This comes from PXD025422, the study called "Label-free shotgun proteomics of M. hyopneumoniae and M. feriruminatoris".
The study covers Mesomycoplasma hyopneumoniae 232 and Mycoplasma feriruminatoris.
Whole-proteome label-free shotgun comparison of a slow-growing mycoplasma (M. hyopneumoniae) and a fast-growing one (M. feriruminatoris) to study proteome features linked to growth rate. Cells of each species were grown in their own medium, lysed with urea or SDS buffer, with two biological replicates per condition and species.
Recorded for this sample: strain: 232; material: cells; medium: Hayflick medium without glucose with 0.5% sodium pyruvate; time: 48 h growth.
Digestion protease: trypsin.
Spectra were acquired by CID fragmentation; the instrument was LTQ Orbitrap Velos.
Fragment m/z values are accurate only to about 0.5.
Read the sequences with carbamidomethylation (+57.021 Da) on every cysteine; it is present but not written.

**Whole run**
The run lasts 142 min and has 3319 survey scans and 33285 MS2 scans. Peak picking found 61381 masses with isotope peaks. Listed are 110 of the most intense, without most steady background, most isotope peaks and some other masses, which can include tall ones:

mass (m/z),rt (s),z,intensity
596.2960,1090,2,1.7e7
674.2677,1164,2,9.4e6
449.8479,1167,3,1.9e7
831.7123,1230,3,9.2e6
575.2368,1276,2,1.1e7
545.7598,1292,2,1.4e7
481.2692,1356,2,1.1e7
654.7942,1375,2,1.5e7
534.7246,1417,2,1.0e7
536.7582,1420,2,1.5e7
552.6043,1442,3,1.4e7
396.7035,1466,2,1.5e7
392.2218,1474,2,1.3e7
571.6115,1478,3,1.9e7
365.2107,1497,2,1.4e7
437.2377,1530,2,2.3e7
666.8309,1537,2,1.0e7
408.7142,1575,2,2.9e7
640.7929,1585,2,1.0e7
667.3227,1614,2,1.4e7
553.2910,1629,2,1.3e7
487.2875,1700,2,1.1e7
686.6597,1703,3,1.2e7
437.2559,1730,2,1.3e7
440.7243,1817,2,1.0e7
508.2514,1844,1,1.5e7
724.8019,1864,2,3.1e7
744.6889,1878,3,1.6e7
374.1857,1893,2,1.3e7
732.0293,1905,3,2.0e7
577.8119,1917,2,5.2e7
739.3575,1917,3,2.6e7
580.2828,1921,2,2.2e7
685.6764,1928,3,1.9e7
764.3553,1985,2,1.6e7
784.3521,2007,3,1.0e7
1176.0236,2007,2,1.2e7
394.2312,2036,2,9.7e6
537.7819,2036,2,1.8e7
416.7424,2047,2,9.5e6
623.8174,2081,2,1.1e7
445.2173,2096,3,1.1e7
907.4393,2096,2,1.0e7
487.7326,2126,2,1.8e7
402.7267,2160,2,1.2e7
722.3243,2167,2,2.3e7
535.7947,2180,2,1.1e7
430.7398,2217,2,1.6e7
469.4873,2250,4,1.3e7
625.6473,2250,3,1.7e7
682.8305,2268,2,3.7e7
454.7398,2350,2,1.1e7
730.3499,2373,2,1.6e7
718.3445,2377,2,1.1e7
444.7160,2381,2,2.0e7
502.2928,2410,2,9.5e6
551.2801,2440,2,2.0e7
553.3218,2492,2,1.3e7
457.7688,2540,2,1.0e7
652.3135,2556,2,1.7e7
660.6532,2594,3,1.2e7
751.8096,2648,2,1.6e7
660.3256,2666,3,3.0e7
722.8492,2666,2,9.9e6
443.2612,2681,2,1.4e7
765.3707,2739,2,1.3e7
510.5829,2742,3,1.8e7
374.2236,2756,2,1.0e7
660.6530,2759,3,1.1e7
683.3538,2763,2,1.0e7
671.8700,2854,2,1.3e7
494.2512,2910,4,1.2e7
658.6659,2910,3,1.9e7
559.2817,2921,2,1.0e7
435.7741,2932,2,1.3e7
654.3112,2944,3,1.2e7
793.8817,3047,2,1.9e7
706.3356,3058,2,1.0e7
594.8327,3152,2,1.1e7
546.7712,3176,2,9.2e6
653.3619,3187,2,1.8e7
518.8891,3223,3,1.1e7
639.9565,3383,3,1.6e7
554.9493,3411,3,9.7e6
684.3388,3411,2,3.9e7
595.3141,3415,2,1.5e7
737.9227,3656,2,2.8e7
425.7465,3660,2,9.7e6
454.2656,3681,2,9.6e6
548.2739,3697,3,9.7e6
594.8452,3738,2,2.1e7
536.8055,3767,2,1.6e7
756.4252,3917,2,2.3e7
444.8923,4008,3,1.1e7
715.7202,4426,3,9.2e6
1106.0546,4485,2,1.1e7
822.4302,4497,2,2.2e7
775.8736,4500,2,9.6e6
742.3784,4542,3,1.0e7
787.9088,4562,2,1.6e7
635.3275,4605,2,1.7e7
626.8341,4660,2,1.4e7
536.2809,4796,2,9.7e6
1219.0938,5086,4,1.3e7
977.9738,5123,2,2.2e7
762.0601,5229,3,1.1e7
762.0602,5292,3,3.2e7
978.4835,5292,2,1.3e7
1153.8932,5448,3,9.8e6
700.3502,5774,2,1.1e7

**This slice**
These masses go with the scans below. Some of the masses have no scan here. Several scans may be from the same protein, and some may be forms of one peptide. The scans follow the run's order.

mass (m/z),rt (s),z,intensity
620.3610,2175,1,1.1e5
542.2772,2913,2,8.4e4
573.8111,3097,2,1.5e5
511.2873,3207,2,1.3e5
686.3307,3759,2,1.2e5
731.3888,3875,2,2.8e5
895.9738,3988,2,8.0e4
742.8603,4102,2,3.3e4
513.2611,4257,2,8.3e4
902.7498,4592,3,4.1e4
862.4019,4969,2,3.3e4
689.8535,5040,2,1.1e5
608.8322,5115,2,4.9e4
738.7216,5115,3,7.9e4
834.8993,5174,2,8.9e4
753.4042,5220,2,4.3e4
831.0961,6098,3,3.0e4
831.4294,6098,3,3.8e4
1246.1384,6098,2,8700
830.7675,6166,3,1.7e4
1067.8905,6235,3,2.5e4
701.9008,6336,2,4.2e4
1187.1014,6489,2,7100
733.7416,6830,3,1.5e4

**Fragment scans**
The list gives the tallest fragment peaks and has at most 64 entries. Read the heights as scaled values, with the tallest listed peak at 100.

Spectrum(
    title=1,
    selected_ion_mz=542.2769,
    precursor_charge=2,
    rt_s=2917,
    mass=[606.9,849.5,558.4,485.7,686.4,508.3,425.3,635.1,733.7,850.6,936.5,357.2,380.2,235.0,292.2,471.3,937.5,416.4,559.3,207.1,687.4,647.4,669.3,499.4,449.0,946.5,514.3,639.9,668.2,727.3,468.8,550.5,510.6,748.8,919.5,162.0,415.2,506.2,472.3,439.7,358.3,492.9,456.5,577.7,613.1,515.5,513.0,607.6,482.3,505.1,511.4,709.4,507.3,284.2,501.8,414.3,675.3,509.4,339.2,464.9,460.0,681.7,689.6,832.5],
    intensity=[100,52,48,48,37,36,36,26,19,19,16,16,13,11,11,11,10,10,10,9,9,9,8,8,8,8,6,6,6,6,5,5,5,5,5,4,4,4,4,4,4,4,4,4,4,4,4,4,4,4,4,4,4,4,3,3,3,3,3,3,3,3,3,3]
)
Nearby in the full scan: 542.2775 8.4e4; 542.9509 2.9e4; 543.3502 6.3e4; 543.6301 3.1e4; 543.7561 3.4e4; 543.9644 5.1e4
First choice: FSYQSNPIK
Assignment confidence: 99%
Source protein: ABC3 transporter permease C-terminal domain-containing protein (mhp452, Q600K3, Mesomycoplasma hyopneumoniae)
Peaks accounted for: 207.1 a2, 235.0 b2, 339.2 y3-H2O, 357.2 y3, 358.3 y3 M+1, 380.2 b3-H2O, 416.4 y7-H2O^2+, 425.3 y7^2+, 468.8 y8^2+, 471.3 y4, 472.3 y4 M+1, 508.3 b4-H2O, 509.4 b4-H2O M+1, 558.4 y5, 559.3 y5 M+1, 669.3 y6-NH3, 686.4 y6, 687.4 y6 M+1, 727.3 b6, 832.5 y7-NH3, 849.5 y7, 850.6 y7 M+1, 936.5 y8

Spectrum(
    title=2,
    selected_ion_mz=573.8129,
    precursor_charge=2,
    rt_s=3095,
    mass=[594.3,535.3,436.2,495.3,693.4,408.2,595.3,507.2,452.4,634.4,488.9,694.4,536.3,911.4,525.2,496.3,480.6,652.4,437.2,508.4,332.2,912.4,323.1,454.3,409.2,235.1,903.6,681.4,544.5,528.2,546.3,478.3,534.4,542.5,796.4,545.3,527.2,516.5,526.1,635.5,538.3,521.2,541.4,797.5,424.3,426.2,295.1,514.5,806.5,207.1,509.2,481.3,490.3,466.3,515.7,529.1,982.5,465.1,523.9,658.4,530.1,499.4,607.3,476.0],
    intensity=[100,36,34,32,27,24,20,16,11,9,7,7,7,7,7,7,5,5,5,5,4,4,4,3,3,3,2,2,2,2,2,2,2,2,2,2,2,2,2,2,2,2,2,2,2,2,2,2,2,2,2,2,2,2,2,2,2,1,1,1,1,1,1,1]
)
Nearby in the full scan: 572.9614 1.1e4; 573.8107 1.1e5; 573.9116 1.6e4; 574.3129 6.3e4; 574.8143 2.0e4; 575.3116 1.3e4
First choice: EGGPLVVYNAK
Assignment confidence: 99%
Source protein: ABC3 transporter permease C-terminal domain-containing protein (mhp452, Q600K3, Mesomycoplasma hyopneumoniae)
Peaks accounted for: 323.1 b4-H2O, 332.2 y3, 436.2 b5-H2O, 437.2 b5-H2O M+1, 452.4 y8^2+, 454.3 b5, 478.3 y4-NH3, 495.3 y4, 496.3 y4 M+1, 535.3 b6-H2O, 594.3 y5, 595.3 y5 M+1, 634.4 b7-H2O, 635.5 b7-H2O M+1, 652.4 b7, 693.4 y6, 694.4 y6 M+1, 903.6 y8, 911.4 b9-H2O

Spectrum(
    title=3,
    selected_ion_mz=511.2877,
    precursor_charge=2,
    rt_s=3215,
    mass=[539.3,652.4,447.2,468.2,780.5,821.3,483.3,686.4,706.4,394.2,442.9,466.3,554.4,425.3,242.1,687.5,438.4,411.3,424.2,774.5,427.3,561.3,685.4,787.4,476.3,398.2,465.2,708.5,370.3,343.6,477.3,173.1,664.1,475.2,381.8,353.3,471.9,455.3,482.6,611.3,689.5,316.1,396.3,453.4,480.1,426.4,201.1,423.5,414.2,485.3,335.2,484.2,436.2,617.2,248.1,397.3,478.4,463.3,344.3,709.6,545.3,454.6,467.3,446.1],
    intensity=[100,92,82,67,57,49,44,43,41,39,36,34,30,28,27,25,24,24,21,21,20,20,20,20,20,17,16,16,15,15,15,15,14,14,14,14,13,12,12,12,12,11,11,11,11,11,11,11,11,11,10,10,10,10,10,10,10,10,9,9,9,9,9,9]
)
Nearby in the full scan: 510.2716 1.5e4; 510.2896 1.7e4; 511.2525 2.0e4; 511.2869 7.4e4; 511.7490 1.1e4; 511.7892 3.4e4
First choice: GALQIAGYTK
Assignment confidence: 99%
Source protein: ABC3 transporter permease C-terminal domain-containing protein (mhp452, Q600K3, Mesomycoplasma hyopneumoniae)
Peaks accounted for: 242.1 b3, 248.1 y2, 370.3 b4, 394.2 y3-NH3, 411.3 y3, 447.2 y8^2+, 466.3 b5-NH3, 467.3 b5-NH3 M+1, 468.2 y4, 483.3 b5, 484.2 b5 M+1, 539.3 y5, 554.4 b6, 611.3 b7, 652.4 y6, 774.5 b8, 780.5 y7

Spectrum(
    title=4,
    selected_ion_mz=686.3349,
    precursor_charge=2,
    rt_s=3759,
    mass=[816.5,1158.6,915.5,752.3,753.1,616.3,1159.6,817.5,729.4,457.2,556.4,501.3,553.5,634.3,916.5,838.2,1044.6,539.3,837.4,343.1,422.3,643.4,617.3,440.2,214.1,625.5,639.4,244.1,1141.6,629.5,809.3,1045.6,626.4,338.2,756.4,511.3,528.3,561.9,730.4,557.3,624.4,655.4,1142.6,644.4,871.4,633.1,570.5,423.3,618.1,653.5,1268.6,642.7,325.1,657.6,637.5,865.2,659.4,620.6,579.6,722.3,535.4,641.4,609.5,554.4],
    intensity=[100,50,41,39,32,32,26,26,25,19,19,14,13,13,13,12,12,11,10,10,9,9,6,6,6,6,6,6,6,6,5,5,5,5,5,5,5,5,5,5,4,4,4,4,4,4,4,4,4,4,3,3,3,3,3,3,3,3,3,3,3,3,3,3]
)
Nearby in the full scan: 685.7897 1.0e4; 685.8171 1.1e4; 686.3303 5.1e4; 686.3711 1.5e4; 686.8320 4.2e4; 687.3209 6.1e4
First choice: NVNEVSLDYYR
Assignment confidence: 90%
Source protein: ABC3 transporter permease C-terminal domain-containing protein (mhp452, Q600K3, Mesomycoplasma hyopneumoniae)
Peaks accounted for: 214.1 b2, 338.2 y2, 440.2 b4-NH3, 457.2 b4, 501.3 y3, 528.3 a5, 539.3 b5-NH3, 556.4 b5, 557.3 b5 M+1, 616.3 y4, 617.3 y4 M+1, 625.5 b6-H2O, 629.5 y10^2+, 643.4 b6, 644.4 b6 M+1, 729.4 y5, 730.4 y5 M+1, 756.4 b7, 816.5 y6, 817.5 y6 M+1, 871.4 b8, 915.5 y7, 916.5 y7 M+1, 1044.6 y8, 1045.6 y8 M+1, 1141.6 y9-NH3, 1142.6 y9-NH3 M+1, 1158.6 y9, 1159.6 y9 M+1

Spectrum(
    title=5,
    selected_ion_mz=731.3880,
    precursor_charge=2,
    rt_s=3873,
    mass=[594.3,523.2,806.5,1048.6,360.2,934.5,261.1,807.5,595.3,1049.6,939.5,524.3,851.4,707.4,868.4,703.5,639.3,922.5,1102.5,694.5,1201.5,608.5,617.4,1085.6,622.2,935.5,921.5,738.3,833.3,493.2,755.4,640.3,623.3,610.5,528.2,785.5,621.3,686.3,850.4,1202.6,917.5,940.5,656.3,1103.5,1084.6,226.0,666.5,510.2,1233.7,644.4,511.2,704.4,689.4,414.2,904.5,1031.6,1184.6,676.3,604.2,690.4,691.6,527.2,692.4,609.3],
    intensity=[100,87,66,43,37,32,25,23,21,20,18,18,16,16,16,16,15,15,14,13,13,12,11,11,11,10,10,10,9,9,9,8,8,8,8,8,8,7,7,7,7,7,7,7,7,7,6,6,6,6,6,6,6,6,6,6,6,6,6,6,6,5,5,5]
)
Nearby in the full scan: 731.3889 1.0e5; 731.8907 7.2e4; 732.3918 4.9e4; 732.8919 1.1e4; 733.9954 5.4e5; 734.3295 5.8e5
First choice: LDGQNQVLAYVNK
Assignment confidence: 99%
Source protein: ABC3 transporter permease C-terminal domain-containing protein (mhp452, Q600K3, Mesomycoplasma hyopneumoniae)
Peaks accounted for: 261.1 y2, 360.2 y3, 414.2 b4, 510.2 b5-H2O, 523.2 y4, 524.3 y4 M+1, 528.2 b5, 594.3 y5, 595.3 y5 M+1, 617.4 y11^2+, 639.3 b6-NH3, 640.3 b6-NH3 M+1, 656.3 b6, 689.4 y6-H2O, 707.4 y6, 738.3 b7-NH3, 755.4 b7, 806.5 y7, 807.5 y7 M+1, 850.4 b8-H2O, 851.4 b8-NH3, 868.4 b8, 917.5 y8-NH3, 921.5 b9-H2O, 922.5 b9-NH3, 934.5 y8, 935.5 y8 M+1, 939.5 b9, 940.5 b9 M+1, 1031.6 y9-NH3, 1048.6 y9, 1049.6 y9 M+1, 1084.6 b10-H2O, 1102.5 b10, 1103.5 b10 M+1, 1184.6 b11-NH3, 1201.5 b11, 1202.6 b11 M+1, 1233.7 y11

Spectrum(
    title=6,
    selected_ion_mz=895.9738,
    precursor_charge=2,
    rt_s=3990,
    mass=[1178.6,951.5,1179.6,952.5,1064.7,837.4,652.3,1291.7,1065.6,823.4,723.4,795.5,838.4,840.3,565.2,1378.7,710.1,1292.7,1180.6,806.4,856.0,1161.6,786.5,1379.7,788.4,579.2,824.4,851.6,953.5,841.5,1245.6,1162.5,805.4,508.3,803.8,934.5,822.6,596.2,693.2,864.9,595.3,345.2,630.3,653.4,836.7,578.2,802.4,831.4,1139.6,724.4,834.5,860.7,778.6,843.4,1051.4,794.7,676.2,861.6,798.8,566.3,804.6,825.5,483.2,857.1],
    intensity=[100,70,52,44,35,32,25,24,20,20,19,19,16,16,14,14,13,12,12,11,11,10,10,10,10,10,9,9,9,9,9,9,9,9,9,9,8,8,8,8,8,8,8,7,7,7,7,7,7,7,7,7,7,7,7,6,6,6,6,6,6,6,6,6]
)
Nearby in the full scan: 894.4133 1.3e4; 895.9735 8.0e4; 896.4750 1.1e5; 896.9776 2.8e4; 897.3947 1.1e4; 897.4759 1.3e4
First choice: LANNSINLNNASGYVVK
Assignment confidence: 99%
Source protein: ABC3 transporter permease C-terminal domain-containing protein (mhp452, Q600K3, Mesomycoplasma hyopneumoniae)
Peaks accounted for: 345.2 y3, 483.2 b5-NH3, 508.3 y4, 565.2 y5, 566.3 y5 M+1, 595.3 b6-H2O, 596.2 b6-NH3, 652.3 y6, 653.4 y6 M+1, 723.4 y7, 724.4 y7 M+1, 803.8 y15^2+, 823.4 b8-NH3, 824.4 b8-NH3 M+1, 837.4 y8, 838.4 y8 M+1, 840.3 b8, 841.5 b8 M+1, 934.5 y9-NH3, 951.5 y9, 952.5 y9 M+1, 1051.4 b10-NH3, 1064.7 y10, 1065.6 y10 M+1, 1139.6 b11, 1161.6 y11-NH3, 1162.5 y11-NH3 M+1, 1178.6 y11, 1179.6 y11 M+1, 1291.7 y12, 1292.7 y12 M+1, 1378.7 y13, 1379.7 y13 M+1

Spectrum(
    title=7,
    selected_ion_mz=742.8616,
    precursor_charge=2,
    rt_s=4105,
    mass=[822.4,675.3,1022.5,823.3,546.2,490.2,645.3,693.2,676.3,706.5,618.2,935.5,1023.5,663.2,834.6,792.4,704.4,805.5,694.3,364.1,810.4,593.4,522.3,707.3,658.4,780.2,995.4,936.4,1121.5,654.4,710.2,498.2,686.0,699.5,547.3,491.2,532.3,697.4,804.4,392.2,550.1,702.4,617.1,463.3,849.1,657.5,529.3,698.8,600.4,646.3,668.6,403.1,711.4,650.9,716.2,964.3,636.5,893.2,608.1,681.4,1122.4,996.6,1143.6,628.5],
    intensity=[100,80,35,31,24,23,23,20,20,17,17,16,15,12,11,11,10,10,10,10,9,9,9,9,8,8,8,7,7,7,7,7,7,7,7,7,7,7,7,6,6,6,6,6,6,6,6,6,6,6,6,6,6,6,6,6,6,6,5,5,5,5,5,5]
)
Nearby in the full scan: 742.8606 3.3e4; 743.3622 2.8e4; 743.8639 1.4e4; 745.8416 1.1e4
First choice: AYEVSIFGQSNNR
Assignment confidence: 99%
Source protein: ABC3 transporter permease C-terminal domain-containing protein (mhp452, Q600K3, Mesomycoplasma hyopneumoniae)
Peaks accounted for: 364.1 b3, 403.1 y3, 463.3 b4, 490.2 y4, 491.2 y4 M+1, 522.3 a5, 532.3 b5-H2O, 618.2 y5, 645.3 b6-H2O, 646.3 b6-H2O M+1, 658.4 y6-NH3, 663.2 b6, 675.3 y6, 676.3 y6 M+1, 792.4 b7-H2O, 804.4 y7-H2O, 810.4 b7, 822.4 y7, 823.3 y7 M+1, 935.5 y8, 936.4 y8 M+1, 995.4 b9, 996.6 b9 M+1, 1022.5 y9, 1023.5 y9 M+1, 1121.5 y10, 1122.4 y10 M+1

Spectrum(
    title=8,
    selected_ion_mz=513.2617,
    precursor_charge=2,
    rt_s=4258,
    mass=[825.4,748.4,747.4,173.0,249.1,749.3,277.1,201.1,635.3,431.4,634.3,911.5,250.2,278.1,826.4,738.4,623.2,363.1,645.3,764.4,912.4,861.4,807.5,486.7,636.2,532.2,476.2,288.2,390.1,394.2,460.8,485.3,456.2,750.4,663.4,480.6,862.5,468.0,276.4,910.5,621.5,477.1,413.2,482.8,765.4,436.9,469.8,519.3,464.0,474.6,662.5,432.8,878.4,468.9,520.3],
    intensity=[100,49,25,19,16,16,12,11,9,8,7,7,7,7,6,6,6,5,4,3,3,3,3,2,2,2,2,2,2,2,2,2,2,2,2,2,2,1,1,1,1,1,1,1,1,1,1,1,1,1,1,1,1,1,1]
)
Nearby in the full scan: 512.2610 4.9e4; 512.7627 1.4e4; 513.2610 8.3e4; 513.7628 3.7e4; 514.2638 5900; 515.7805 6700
First choice: SISDFLSEK
Assignment confidence: 99%
Source protein: ABC3 transporter permease C-terminal domain-containing protein (mhp452, Q600K3, Mesomycoplasma hyopneumoniae)
Peaks accounted for: 173.0 a2, 201.1 b2, 288.2 b3, 363.1 y3, 476.2 y4, 532.2 b5-H2O, 635.3 a6, 645.3 b6-H2O, 738.4 y6, 807.5 y7-H2O, 825.4 y7, 826.4 y7 M+1, 861.4 b8-H2O, 862.5 b8-H2O M+1

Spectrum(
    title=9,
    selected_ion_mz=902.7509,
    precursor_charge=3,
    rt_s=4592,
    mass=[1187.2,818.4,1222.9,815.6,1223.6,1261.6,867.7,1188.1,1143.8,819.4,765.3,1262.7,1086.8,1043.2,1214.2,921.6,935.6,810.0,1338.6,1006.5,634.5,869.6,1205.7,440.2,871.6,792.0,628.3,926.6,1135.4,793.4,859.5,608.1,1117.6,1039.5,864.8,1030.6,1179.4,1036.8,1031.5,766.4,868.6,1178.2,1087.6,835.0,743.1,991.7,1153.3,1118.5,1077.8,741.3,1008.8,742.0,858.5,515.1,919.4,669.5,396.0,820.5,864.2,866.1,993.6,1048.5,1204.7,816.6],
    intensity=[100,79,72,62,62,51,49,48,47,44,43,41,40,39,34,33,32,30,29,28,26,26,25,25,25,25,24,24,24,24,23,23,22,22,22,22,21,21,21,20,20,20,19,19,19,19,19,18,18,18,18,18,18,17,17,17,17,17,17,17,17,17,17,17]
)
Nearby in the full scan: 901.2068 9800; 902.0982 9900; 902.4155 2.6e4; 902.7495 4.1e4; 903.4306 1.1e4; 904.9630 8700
First choice: NFASNSSQHTFFTNEIDHLNPER via the M+1 peak
Assignment confidence: 95%
Source protein: ABC3 transporter permease C-terminal domain-containing protein (mhp452, Q600K3, Mesomycoplasma hyopneumoniae)
Peaks accounted for: 515.1 y4, 628.3 y5, 669.5 y11^2+, 743.1 y12^2+, 765.3 y6, 766.4 y6 M+1, 815.6 y21^3+, 818.4 b8-H2O, 819.4 b8-H2O M+1, 935.6 y15^2+, 993.6 y8, 1030.6 b18-H2O^2+, 1039.5 b18^2+, 1043.2 y17^2+, 1086.8 y18^2+, 1143.8 y19^2+, 1153.3 b20^2+, 1187.2 y20^2+, 1222.9 y21^2+

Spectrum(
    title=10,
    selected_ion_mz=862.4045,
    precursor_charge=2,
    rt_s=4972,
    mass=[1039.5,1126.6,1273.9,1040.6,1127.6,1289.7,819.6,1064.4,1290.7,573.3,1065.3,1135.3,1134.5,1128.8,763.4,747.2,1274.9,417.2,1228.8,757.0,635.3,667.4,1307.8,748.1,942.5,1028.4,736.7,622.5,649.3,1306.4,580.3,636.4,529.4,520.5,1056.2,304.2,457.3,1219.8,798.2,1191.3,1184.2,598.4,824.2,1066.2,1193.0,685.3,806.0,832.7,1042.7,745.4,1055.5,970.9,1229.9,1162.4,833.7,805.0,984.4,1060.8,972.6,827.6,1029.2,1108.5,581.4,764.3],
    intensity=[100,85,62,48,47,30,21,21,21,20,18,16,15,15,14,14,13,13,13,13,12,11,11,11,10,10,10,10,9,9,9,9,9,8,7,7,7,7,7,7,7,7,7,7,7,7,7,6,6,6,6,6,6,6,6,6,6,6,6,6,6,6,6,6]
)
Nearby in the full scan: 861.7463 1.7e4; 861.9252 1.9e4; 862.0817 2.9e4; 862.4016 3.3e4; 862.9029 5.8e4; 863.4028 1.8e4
First choice: SFSLYSPSGYWAGSSK
Assignment confidence: 90%
Source protein: ABC3 transporter permease C-terminal domain-containing protein (mhp452, Q600K3, Mesomycoplasma hyopneumoniae)
Peaks accounted for: 417.2 b4-H2O, 520.5 y10^2+, 580.3 b5-H2O, 598.4 b5, 635.3 y6, 667.4 b6-H2O, 685.3 b6, 745.4 y14^2+, 942.5 y9, 1039.5 y10, 1040.6 y10 M+1, 1108.5 y11-H2O, 1126.6 y11, 1127.6 y11 M+1, 1289.7 y12, 1290.7 y12 M+1

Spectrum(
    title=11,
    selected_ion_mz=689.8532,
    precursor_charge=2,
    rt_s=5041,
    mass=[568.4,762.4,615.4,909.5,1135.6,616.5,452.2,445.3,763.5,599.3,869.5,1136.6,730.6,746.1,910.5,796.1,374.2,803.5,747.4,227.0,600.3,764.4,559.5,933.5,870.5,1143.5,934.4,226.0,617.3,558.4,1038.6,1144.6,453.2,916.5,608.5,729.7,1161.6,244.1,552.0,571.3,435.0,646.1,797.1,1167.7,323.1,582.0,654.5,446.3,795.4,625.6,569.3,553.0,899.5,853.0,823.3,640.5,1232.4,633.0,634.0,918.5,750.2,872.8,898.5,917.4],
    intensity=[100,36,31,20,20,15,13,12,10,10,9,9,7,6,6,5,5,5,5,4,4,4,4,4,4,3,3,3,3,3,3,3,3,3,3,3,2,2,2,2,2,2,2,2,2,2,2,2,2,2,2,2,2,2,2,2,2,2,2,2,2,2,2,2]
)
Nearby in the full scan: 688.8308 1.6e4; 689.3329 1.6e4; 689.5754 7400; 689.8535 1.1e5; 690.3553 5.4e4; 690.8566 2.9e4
First choice: ENPEFFGINIAK
Assignment confidence: 99%
Source protein: ABC3 transporter permease C-terminal domain-containing protein (mhp452, Q600K3, Mesomycoplasma hyopneumoniae)
Peaks accounted for: 226.0 b2-H2O, 227.0 b2-NH3, 244.1 b2, 323.1 b3-H2O, 445.3 y4, 446.3 y4 M+1, 452.2 b4-H2O, 558.4 y5, 568.4 y10^2+, 599.3 b5-H2O, 615.4 y6, 616.5 y6 M+1, 762.4 y7, 763.5 y7 M+1, 803.5 b7-H2O, 909.5 y8, 910.5 y8 M+1, 916.5 b8-H2O, 934.4 b8, 1038.6 y9, 1135.6 y10, 1136.6 y10 M+1, 1143.5 b10-H2O, 1161.6 b10

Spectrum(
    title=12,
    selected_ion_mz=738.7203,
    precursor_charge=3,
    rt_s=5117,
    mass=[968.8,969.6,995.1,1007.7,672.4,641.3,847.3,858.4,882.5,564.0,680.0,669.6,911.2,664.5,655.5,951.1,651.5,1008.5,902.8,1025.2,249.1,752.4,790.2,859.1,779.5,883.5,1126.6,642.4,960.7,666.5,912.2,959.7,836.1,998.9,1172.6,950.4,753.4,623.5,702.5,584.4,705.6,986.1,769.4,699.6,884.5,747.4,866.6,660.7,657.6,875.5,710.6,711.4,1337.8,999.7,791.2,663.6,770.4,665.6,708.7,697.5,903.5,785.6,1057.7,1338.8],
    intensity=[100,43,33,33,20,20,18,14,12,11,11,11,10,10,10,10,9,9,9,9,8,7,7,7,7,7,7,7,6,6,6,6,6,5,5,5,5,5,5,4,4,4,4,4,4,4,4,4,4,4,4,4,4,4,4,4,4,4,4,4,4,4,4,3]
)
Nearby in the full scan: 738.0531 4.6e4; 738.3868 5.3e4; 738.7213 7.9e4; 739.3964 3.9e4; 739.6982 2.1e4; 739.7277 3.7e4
First choice: YIDQNLKPNPFLQPFSYK via the M+2 peak
Assignment confidence: 90%
Other candidates: YIDQNLKPN(+0.98)PFLQPFSYK via the M+1 peak (5%)
Source protein: ABC transporter permease (dppC, A0A223M9X6, Mesomycoplasma hyopneumoniae)
Peaks accounted for (best match): 249.1 a2, 564.0 y9^2+, 641.3 y5, 642.4 y5 M+1, 669.6 y11^2+, 747.4 b6, 752.4 y6-NH3, 769.4 y6, 790.2 y13^2+, 847.3 y14^2+, 858.4 b7-NH3, 875.5 b7, 882.5 y7, 883.5 y7 M+1, 911.2 y15^2+, 968.8 y16^2+, 1025.2 y17^2+, 1126.6 y9, 1337.8 y11, 1338.8 y11 M+1

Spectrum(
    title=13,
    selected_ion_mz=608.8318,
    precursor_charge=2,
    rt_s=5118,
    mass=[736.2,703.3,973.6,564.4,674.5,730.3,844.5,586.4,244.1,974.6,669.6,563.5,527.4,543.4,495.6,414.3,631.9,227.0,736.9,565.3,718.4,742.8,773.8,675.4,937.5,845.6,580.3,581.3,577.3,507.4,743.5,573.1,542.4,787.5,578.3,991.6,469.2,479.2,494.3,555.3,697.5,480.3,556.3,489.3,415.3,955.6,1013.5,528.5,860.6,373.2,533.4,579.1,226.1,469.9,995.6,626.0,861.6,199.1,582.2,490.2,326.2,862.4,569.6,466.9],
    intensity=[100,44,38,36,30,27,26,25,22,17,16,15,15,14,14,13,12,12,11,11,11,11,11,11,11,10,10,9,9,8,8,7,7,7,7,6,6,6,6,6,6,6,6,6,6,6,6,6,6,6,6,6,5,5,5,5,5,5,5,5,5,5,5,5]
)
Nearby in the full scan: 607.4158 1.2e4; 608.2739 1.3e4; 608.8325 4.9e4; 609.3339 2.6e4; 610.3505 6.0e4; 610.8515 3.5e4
First choice: DQEGLFLGLPK
Assignment confidence: 99%
Source protein: ABC3 transporter permease C-terminal domain-containing protein (mhp452, Q600K3, Mesomycoplasma hyopneumoniae)
Peaks accounted for: 227.0 b2-NH3, 244.1 b2 or y2, 373.2 b3, 414.3 y4, 527.4 y5, 528.5 y5 M+1, 674.5 y6, 675.4 y6 M+1, 787.5 y7, 844.5 y8, 845.6 y8 M+1, 973.6 y9, 974.6 y9 M+1

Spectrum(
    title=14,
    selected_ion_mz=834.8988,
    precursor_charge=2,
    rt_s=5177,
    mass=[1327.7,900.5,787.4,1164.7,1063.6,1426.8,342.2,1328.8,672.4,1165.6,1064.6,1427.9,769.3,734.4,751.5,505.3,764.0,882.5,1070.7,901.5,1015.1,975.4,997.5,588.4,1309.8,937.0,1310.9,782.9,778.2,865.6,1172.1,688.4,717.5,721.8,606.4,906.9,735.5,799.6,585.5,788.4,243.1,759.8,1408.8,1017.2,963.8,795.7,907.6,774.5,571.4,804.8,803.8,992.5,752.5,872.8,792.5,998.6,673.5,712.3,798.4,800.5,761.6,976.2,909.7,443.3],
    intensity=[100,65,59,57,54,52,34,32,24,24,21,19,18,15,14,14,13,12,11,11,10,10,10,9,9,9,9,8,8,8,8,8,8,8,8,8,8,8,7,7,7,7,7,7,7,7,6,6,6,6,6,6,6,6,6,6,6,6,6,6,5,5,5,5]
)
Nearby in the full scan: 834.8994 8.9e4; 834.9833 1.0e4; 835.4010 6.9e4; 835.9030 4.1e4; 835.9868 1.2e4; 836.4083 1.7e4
First choice: NQVYTYIDSFYGAK
Assignment confidence: 99%
Source protein: ABC3 transporter permease C-terminal domain-containing protein (mhp452, Q600K3, Mesomycoplasma hyopneumoniae)
Peaks accounted for: 243.1 b2, 342.2 b3, 505.3 b4, 585.5 y5, 588.4 b5-H2O, 606.4 b5, 672.4 y6, 673.5 y6 M+1, 751.5 b6-H2O, 769.3 b6, 778.2 y13^2+, 787.4 y7, 788.4 y7 M+1, 882.5 b7, 900.5 y8, 901.5 y8 M+1, 997.5 b8, 998.6 b8 M+1, 1063.6 y9, 1064.6 y9 M+1, 1164.7 y10, 1165.6 y10 M+1, 1309.8 y11-H2O, 1310.9 y11-H2O M+1, 1327.7 y11, 1328.8 y11 M+1, 1408.8 y12-H2O, 1426.8 y12, 1427.9 y12 M+1

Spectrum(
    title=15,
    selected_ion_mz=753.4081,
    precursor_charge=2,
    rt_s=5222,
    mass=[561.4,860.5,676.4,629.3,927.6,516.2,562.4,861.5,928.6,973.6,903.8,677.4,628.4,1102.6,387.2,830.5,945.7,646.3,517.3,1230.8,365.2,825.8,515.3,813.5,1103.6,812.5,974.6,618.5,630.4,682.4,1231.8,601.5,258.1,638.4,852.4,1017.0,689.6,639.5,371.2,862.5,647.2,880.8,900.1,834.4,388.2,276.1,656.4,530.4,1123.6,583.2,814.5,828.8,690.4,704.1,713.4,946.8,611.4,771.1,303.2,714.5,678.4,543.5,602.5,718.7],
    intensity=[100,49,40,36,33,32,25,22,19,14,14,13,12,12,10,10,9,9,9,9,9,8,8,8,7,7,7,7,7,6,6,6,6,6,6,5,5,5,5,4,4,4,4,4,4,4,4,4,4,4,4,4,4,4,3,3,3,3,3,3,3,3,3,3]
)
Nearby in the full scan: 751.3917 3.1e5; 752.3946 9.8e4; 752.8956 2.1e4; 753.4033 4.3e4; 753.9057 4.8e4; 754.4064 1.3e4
First choice: QFQELLADPVFAK
Assignment confidence: 90%
Source protein: ABC3 transporter permease C-terminal domain-containing protein (mhp452, Q600K3, Mesomycoplasma hyopneumoniae)
Peaks accounted for: 258.1 b2-H2O, 276.1 b2, 365.2 y3, 387.2 b3-NH3, 515.3 b4-H2O, 516.2 b4-NH3, 517.3 b4-NH3 M+1, 561.4 y5, 562.4 y5 M+1, 628.4 b5-H2O, 629.3 b5-NH3, 630.4 b5-NH3 M+1, 646.3 b5, 647.2 b5 M+1, 676.4 y6, 677.4 y6 M+1, 689.6 y12^2+, 812.5 b7-H2O, 813.5 b7-NH3, 814.5 b7-NH3 M+1, 830.5 b7, 860.5 y8, 861.5 y8 M+1, 927.6 b8-H2O, 928.6 b8-H2O M+1, 945.7 b8, 946.8 b8 M+1, 973.6 y9, 974.6 y9 M+1, 1102.6 y10, 1103.6 y10 M+1, 1123.6 b10-H2O, 1230.8 y11, 1231.8 y11 M+1

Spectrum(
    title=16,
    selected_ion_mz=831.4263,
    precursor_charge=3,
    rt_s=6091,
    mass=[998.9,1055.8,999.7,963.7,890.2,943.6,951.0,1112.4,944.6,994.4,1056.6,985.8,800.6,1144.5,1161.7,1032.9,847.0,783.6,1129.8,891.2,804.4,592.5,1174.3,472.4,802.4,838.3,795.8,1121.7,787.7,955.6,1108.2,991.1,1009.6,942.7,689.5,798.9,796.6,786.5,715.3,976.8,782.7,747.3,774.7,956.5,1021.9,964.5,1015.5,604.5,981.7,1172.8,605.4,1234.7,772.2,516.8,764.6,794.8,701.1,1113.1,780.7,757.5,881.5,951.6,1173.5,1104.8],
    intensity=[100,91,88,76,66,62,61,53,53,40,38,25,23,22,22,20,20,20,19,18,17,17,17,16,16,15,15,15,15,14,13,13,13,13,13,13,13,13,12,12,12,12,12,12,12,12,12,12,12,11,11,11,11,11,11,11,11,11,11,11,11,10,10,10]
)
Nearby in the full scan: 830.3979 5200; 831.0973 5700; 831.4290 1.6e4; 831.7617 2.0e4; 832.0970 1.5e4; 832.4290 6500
First choice: NYNLSPFN(+0.98)GIILSNPEIEQISK via the M+1 peak
Assignment confidence: 40%
Other candidates: NYNLSPFN(+0.98)GIILSN(+0.98)PEIEQISK (30%)
Source protein: ABC3 transporter permease C-terminal domain-containing protein (mhp452, Q600K3, Mesomycoplasma hyopneumoniae), if the peptide is right
Peaks accounted for (best match): 472.4 y8^2+, 604.5 y5, 689.5 b6, 943.6 y8, 951.0 y17^2+, 994.4 y18^2+, 1121.7 b10, 1129.8 b20^2+, 1144.5 y10, 1234.7 b11

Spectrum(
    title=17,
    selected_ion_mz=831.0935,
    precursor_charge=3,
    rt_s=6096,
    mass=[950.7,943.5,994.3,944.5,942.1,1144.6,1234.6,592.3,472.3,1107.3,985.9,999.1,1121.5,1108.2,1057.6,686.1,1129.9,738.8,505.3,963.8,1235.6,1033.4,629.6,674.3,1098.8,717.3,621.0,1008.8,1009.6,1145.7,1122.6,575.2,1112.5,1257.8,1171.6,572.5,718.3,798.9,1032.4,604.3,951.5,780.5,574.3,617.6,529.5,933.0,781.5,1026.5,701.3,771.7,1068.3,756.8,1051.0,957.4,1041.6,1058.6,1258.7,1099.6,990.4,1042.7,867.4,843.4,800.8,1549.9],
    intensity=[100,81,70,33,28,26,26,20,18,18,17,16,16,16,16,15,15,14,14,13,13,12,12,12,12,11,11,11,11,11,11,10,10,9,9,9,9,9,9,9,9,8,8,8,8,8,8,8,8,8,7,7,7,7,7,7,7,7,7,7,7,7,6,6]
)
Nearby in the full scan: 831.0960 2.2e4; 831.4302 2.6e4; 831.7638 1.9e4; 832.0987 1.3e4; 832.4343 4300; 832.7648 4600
First choice: NYNLSPFN(+0.98)GIILSNPEIEQISK
Assignment confidence: 95%
Source protein: ABC3 transporter permease C-terminal domain-containing protein (mhp452, Q600K3, Mesomycoplasma hyopneumoniae)
Peaks accounted for: 472.3 y8^2+, 505.3 b4, 529.5 y9^2+, 574.3 b5-H2O, 575.2 b5-NH3, 592.3 b5, 604.3 y5, 629.6 y11^2+, 674.3 b12^2+, 686.1 y12^2+, 717.3 y6, 943.5 y8, 950.7 y17^2+, 990.4 b9-H2O, 994.3 y18^2+, 1041.6 y19-H2O^2+, 1051.0 y19^2+, 1057.6 y9, 1058.6 y9 M+1, 1121.5 b10, 1122.6 b10 M+1, 1144.6 y10, 1145.7 y10 M+1, 1234.6 b11, 1235.6 b11 M+1, 1257.8 y11, 1258.7 y11 M+1

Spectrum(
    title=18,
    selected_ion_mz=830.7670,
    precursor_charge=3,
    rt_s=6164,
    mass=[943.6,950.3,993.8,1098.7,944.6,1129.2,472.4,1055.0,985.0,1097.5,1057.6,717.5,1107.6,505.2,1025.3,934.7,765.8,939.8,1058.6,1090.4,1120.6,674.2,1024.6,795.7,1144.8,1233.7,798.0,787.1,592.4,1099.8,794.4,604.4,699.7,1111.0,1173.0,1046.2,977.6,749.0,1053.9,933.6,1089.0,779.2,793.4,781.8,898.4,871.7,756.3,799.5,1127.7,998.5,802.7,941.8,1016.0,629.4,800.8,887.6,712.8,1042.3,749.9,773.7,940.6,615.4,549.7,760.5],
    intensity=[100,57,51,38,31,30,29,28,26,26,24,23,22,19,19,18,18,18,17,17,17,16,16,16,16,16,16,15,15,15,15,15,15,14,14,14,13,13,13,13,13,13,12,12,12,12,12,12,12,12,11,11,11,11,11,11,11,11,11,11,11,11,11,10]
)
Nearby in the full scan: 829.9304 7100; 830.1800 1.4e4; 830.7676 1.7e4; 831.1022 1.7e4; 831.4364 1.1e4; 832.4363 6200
Compared with scan 17, this peptide measures about 0.98 Da lighter. The peaks in common include that scan's y5, y6, y8, y9, y10, y11^2+, y17^2+ and y18^2+.
First choice: NYNLSPFNGIILSNPEIEQISK
Assignment confidence: 99%
Source protein: ABC3 transporter permease C-terminal domain-containing protein (mhp452, Q600K3, Mesomycoplasma hyopneumoniae)
Peaks accounted for: 592.4 b5, 604.4 y5, 629.4 y11^2+, 674.2 b12^2+, 717.5 y6, 887.6 b16^2+, 943.6 y8, 944.6 y8 M+1, 950.3 y17^2+, 993.8 y18^2+, 1057.6 y9, 1058.6 y9 M+1, 1120.6 b10, 1129.2 b20^2+, 1144.8 y10, 1233.7 b11

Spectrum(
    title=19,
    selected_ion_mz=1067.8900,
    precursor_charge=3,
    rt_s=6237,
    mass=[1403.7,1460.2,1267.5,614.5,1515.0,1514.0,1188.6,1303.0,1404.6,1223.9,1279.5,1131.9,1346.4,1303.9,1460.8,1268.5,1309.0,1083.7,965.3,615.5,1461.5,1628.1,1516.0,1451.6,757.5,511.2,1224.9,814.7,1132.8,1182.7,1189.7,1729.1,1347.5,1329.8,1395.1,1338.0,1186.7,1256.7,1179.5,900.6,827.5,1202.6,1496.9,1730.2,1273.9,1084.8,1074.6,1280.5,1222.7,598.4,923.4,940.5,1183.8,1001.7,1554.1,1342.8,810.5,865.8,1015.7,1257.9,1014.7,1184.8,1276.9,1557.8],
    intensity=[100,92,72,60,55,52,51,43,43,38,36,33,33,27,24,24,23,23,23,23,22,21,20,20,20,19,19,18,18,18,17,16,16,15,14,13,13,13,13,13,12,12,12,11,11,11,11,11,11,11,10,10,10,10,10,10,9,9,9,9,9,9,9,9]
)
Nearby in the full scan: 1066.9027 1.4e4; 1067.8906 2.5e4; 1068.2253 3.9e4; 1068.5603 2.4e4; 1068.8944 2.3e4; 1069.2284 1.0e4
First choice: PWLNSASALDFASLTNPSFVNQNIPEIKK
Assignment confidence: 99%
Source protein: ABC3 transporter permease C-terminal domain-containing protein (mhp452, Q600K3, Mesomycoplasma hyopneumoniae)
Peaks accounted for: 511.2 b4, 598.4 b5, 614.5 y5, 615.5 y5 M+1, 757.5 y13^2+, 810.5 b8-NH3 or y22-H2O^3+, 814.7 y14^2+, 827.5 b8, 940.5 b9, 965.3 y17^2+, 1001.7 b19-H2O^2+, 1074.6 y19^2+, 1083.7 y9, 1084.8 y9 M+1, 1131.9 y20^2+, 1182.7 y10, 1183.8 y10 M+1, 1188.6 y21^2+, 1202.6 b11, 1223.9 y22^2+, 1256.7 b12-NH3, 1267.5 y23^2+, 1273.9 b12, 1303.0 y24^2+, 1329.8 y11, 1342.8 b13-H2O, 1346.4 y25^2+, 1403.7 y26^2+, 1460.2 y27^2+, 1496.9 y13-NH3, 1514.0 y13, 1515.0 y13 M+1, 1628.1 y14, 1729.1 y15, 1730.2 y15 M+1

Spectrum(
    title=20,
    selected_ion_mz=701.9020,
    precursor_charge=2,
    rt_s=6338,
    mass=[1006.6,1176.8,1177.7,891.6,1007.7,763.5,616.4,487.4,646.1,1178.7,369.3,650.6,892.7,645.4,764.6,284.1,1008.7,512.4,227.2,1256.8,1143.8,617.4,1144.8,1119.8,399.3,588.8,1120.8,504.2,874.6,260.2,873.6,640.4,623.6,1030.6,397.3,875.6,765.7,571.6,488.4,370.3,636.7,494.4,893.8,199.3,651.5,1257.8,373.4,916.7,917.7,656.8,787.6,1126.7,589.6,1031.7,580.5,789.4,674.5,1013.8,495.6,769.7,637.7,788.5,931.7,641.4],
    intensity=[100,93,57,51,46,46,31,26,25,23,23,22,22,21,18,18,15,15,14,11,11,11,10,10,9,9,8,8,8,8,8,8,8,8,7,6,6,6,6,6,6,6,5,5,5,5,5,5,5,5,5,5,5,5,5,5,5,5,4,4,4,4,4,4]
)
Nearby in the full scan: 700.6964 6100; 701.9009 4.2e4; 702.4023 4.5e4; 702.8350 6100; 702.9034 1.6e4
First choice: LLGLDQFENILK
Assignment confidence: 99%
Source protein: ABC3 transporter permease C-terminal domain-containing protein (mhp452, Q600K3, Mesomycoplasma hyopneumoniae)
Peaks accounted for: 199.3 a2, 227.2 b2, 260.2 y2, 369.3 a4, 373.4 y3, 397.3 b4, 487.4 y4, 488.4 y4 M+1, 494.4 b5-H2O, 512.4 b5, 616.4 y5, 617.4 y5 M+1, 640.4 b6, 641.4 b6 M+1, 645.4 y11^2+, 763.5 y6, 764.6 y6 M+1, 787.6 b7, 873.6 y7-H2O, 874.6 y7-NH3, 891.6 y7, 892.7 y7 M+1, 916.7 b8, 1006.6 y8, 1007.7 y8 M+1, 1030.6 b9, 1031.7 b9 M+1, 1119.8 y9, 1120.8 y9 M+1, 1126.7 b10-NH3, 1143.8 b10, 1144.8 b10 M+1, 1176.8 y10, 1177.7 y10 M+1, 1256.8 b11, 1257.8 b11 M+1

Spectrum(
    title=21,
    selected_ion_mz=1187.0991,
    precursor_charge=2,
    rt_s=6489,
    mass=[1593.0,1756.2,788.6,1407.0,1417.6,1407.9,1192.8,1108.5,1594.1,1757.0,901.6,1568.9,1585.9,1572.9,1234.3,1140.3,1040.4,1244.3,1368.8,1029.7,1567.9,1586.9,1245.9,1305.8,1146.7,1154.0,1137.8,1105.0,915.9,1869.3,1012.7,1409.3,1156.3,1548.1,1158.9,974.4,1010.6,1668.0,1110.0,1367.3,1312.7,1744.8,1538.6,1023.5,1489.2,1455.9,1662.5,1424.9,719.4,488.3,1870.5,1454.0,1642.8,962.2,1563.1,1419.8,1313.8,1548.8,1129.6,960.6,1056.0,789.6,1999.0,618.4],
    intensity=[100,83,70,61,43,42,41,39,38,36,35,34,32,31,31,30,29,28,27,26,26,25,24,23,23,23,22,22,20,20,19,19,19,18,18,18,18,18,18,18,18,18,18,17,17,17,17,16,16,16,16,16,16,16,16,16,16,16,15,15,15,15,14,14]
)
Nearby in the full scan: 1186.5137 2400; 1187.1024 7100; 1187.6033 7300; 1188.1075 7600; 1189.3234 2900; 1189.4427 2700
First choice: NFNEIYGETIYQIGLTGLEAK
Assignment confidence: 99%
Source protein: ABC3 transporter permease C-terminal domain-containing protein (mhp452, Q600K3, Mesomycoplasma hyopneumoniae)
Peaks accounted for: 488.3 b4-NH3, 618.4 b5 or y6, 788.6 y8, 789.6 y8 M+1, 901.6 y9, 1012.7 y10-NH3, 1029.7 y10, 1192.8 y11, 1305.8 y12, 1407.0 y13, 1407.9 y13 M+1, 1567.9 b13-H2O, 1585.9 b13, 1586.9 b13 M+1, 1593.0 y15, 1594.1 y15 M+1, 1642.8 b14, 1756.2 y16, 1757.0 y16 M+1

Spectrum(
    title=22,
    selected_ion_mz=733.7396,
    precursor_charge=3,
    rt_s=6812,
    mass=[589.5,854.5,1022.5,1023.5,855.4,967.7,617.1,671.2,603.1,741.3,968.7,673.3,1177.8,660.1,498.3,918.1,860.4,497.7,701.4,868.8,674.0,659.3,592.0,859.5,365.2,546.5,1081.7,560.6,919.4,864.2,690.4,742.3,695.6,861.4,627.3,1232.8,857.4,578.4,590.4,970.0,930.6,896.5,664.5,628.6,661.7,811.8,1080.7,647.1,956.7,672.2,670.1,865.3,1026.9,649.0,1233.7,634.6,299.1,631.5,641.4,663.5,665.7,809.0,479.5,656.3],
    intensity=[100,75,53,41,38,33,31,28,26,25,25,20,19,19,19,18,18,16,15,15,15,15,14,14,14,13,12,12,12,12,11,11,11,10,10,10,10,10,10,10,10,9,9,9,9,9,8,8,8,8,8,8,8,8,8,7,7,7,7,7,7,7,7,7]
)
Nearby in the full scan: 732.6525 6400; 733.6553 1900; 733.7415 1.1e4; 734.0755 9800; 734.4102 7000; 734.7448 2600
First choice: YPIKDEIYPLIINYVFAK
Assignment confidence: 99%
Source protein: ABC3 transporter permease C-terminal domain-containing protein (mhp452, Q600K3, Mesomycoplasma hyopneumoniae)
Peaks accounted for: 365.2 y3, 560.6 b9^2+, 589.5 y10^2+, 617.1 b10^2+, 627.3 y5, 664.5 b11-H2O^2+, 671.2 y11^2+, 673.3 b11^2+, 741.3 y6, 742.3 y6 M+1, 854.5 y7, 855.4 y7 M+1, 859.5 b7, 868.8 b14^2+, 918.1 b15^2+, 967.7 y8, 968.7 y8 M+1, 970.0 y16^2+, 1022.5 b8, 1023.5 b8 M+1, 1080.7 y9, 1177.8 y10, 1232.8 b10, 1233.7 b10 M+1

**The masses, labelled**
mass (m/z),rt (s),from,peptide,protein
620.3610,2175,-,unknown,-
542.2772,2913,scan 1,FSYQSNPIK,mhp452
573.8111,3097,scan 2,EGGPLVVYNAK,mhp452
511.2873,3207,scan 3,GALQIAGYTK,mhp452
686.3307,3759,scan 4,NVNEVSLDYYR,mhp452
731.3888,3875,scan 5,LDGQNQVLAYVNK,mhp452
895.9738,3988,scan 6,LANNSINLNNASGYVVK,mhp452
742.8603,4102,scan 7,AYEVSIFGQSNNR,mhp452
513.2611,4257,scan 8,SISDFLSEK,mhp452
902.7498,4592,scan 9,NFASNSSQHTFFTNEIDHLNPER via the M+1 peak,mhp452
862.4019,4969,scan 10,SFSLYSPSGYWAGSSK,mhp452
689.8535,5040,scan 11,ENPEFFGINIAK,mhp452
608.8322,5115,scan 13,DQEGLFLGLPK,mhp452
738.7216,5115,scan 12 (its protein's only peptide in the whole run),YIDQNLKPNPFLQPFSYK via the M+2 peak,dppC (rests on one peptide)
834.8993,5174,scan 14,NQVYTYIDSFYGAK,mhp452
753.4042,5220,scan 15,QFQELLADPVFAK,mhp452
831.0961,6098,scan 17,NYNLSPFN(+0.98)GIILSNPEIEQISK,mhp452
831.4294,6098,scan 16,NYNLSPFN(+0.98)GIILSNPEIEQISK via the M+1 peak (only a guess),"mhp452, if the peptide is right"
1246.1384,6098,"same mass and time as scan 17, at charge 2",NYNLSPFN(+0.98)GIILSNPEIEQISK,mhp452
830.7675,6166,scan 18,NYNLSPFNGIILSNPEIEQISK,mhp452
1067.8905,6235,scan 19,PWLNSASALDFASLTNPSFVNQNIPEIKK,mhp452
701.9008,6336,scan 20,LLGLDQFENILK,mhp452
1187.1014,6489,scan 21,NFNEIYGETIYQIGLTGLEAK,mhp452
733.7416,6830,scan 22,YPIKDEIYPLIINYVFAK,mhp452

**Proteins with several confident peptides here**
- Scans 1, 2, 3, 4, 5, 6, 7, 8, 9, 10, 11, 13, 14, 15, 17, 18, 19, 20, 21 and 22: 19 peptides of ABC3 transporter permease C-terminal domain-containing protein (mhp452, Q600K3, Mesomycoplasma hyopneumoniae). These scans cover residues 1358-1368, 1388-1400, 1573-1583, 1586-1594, 1597-1608, 1622-1638, 1706-1718, 1726-1734, 1761-1783, 2016-2026, 2166-2178, 2218-2231, 2270-2287, 2346-2395, 2426-2435, 2452-2480 and 2484-2504 of its 2651 residues. Scan 16 may belong here too.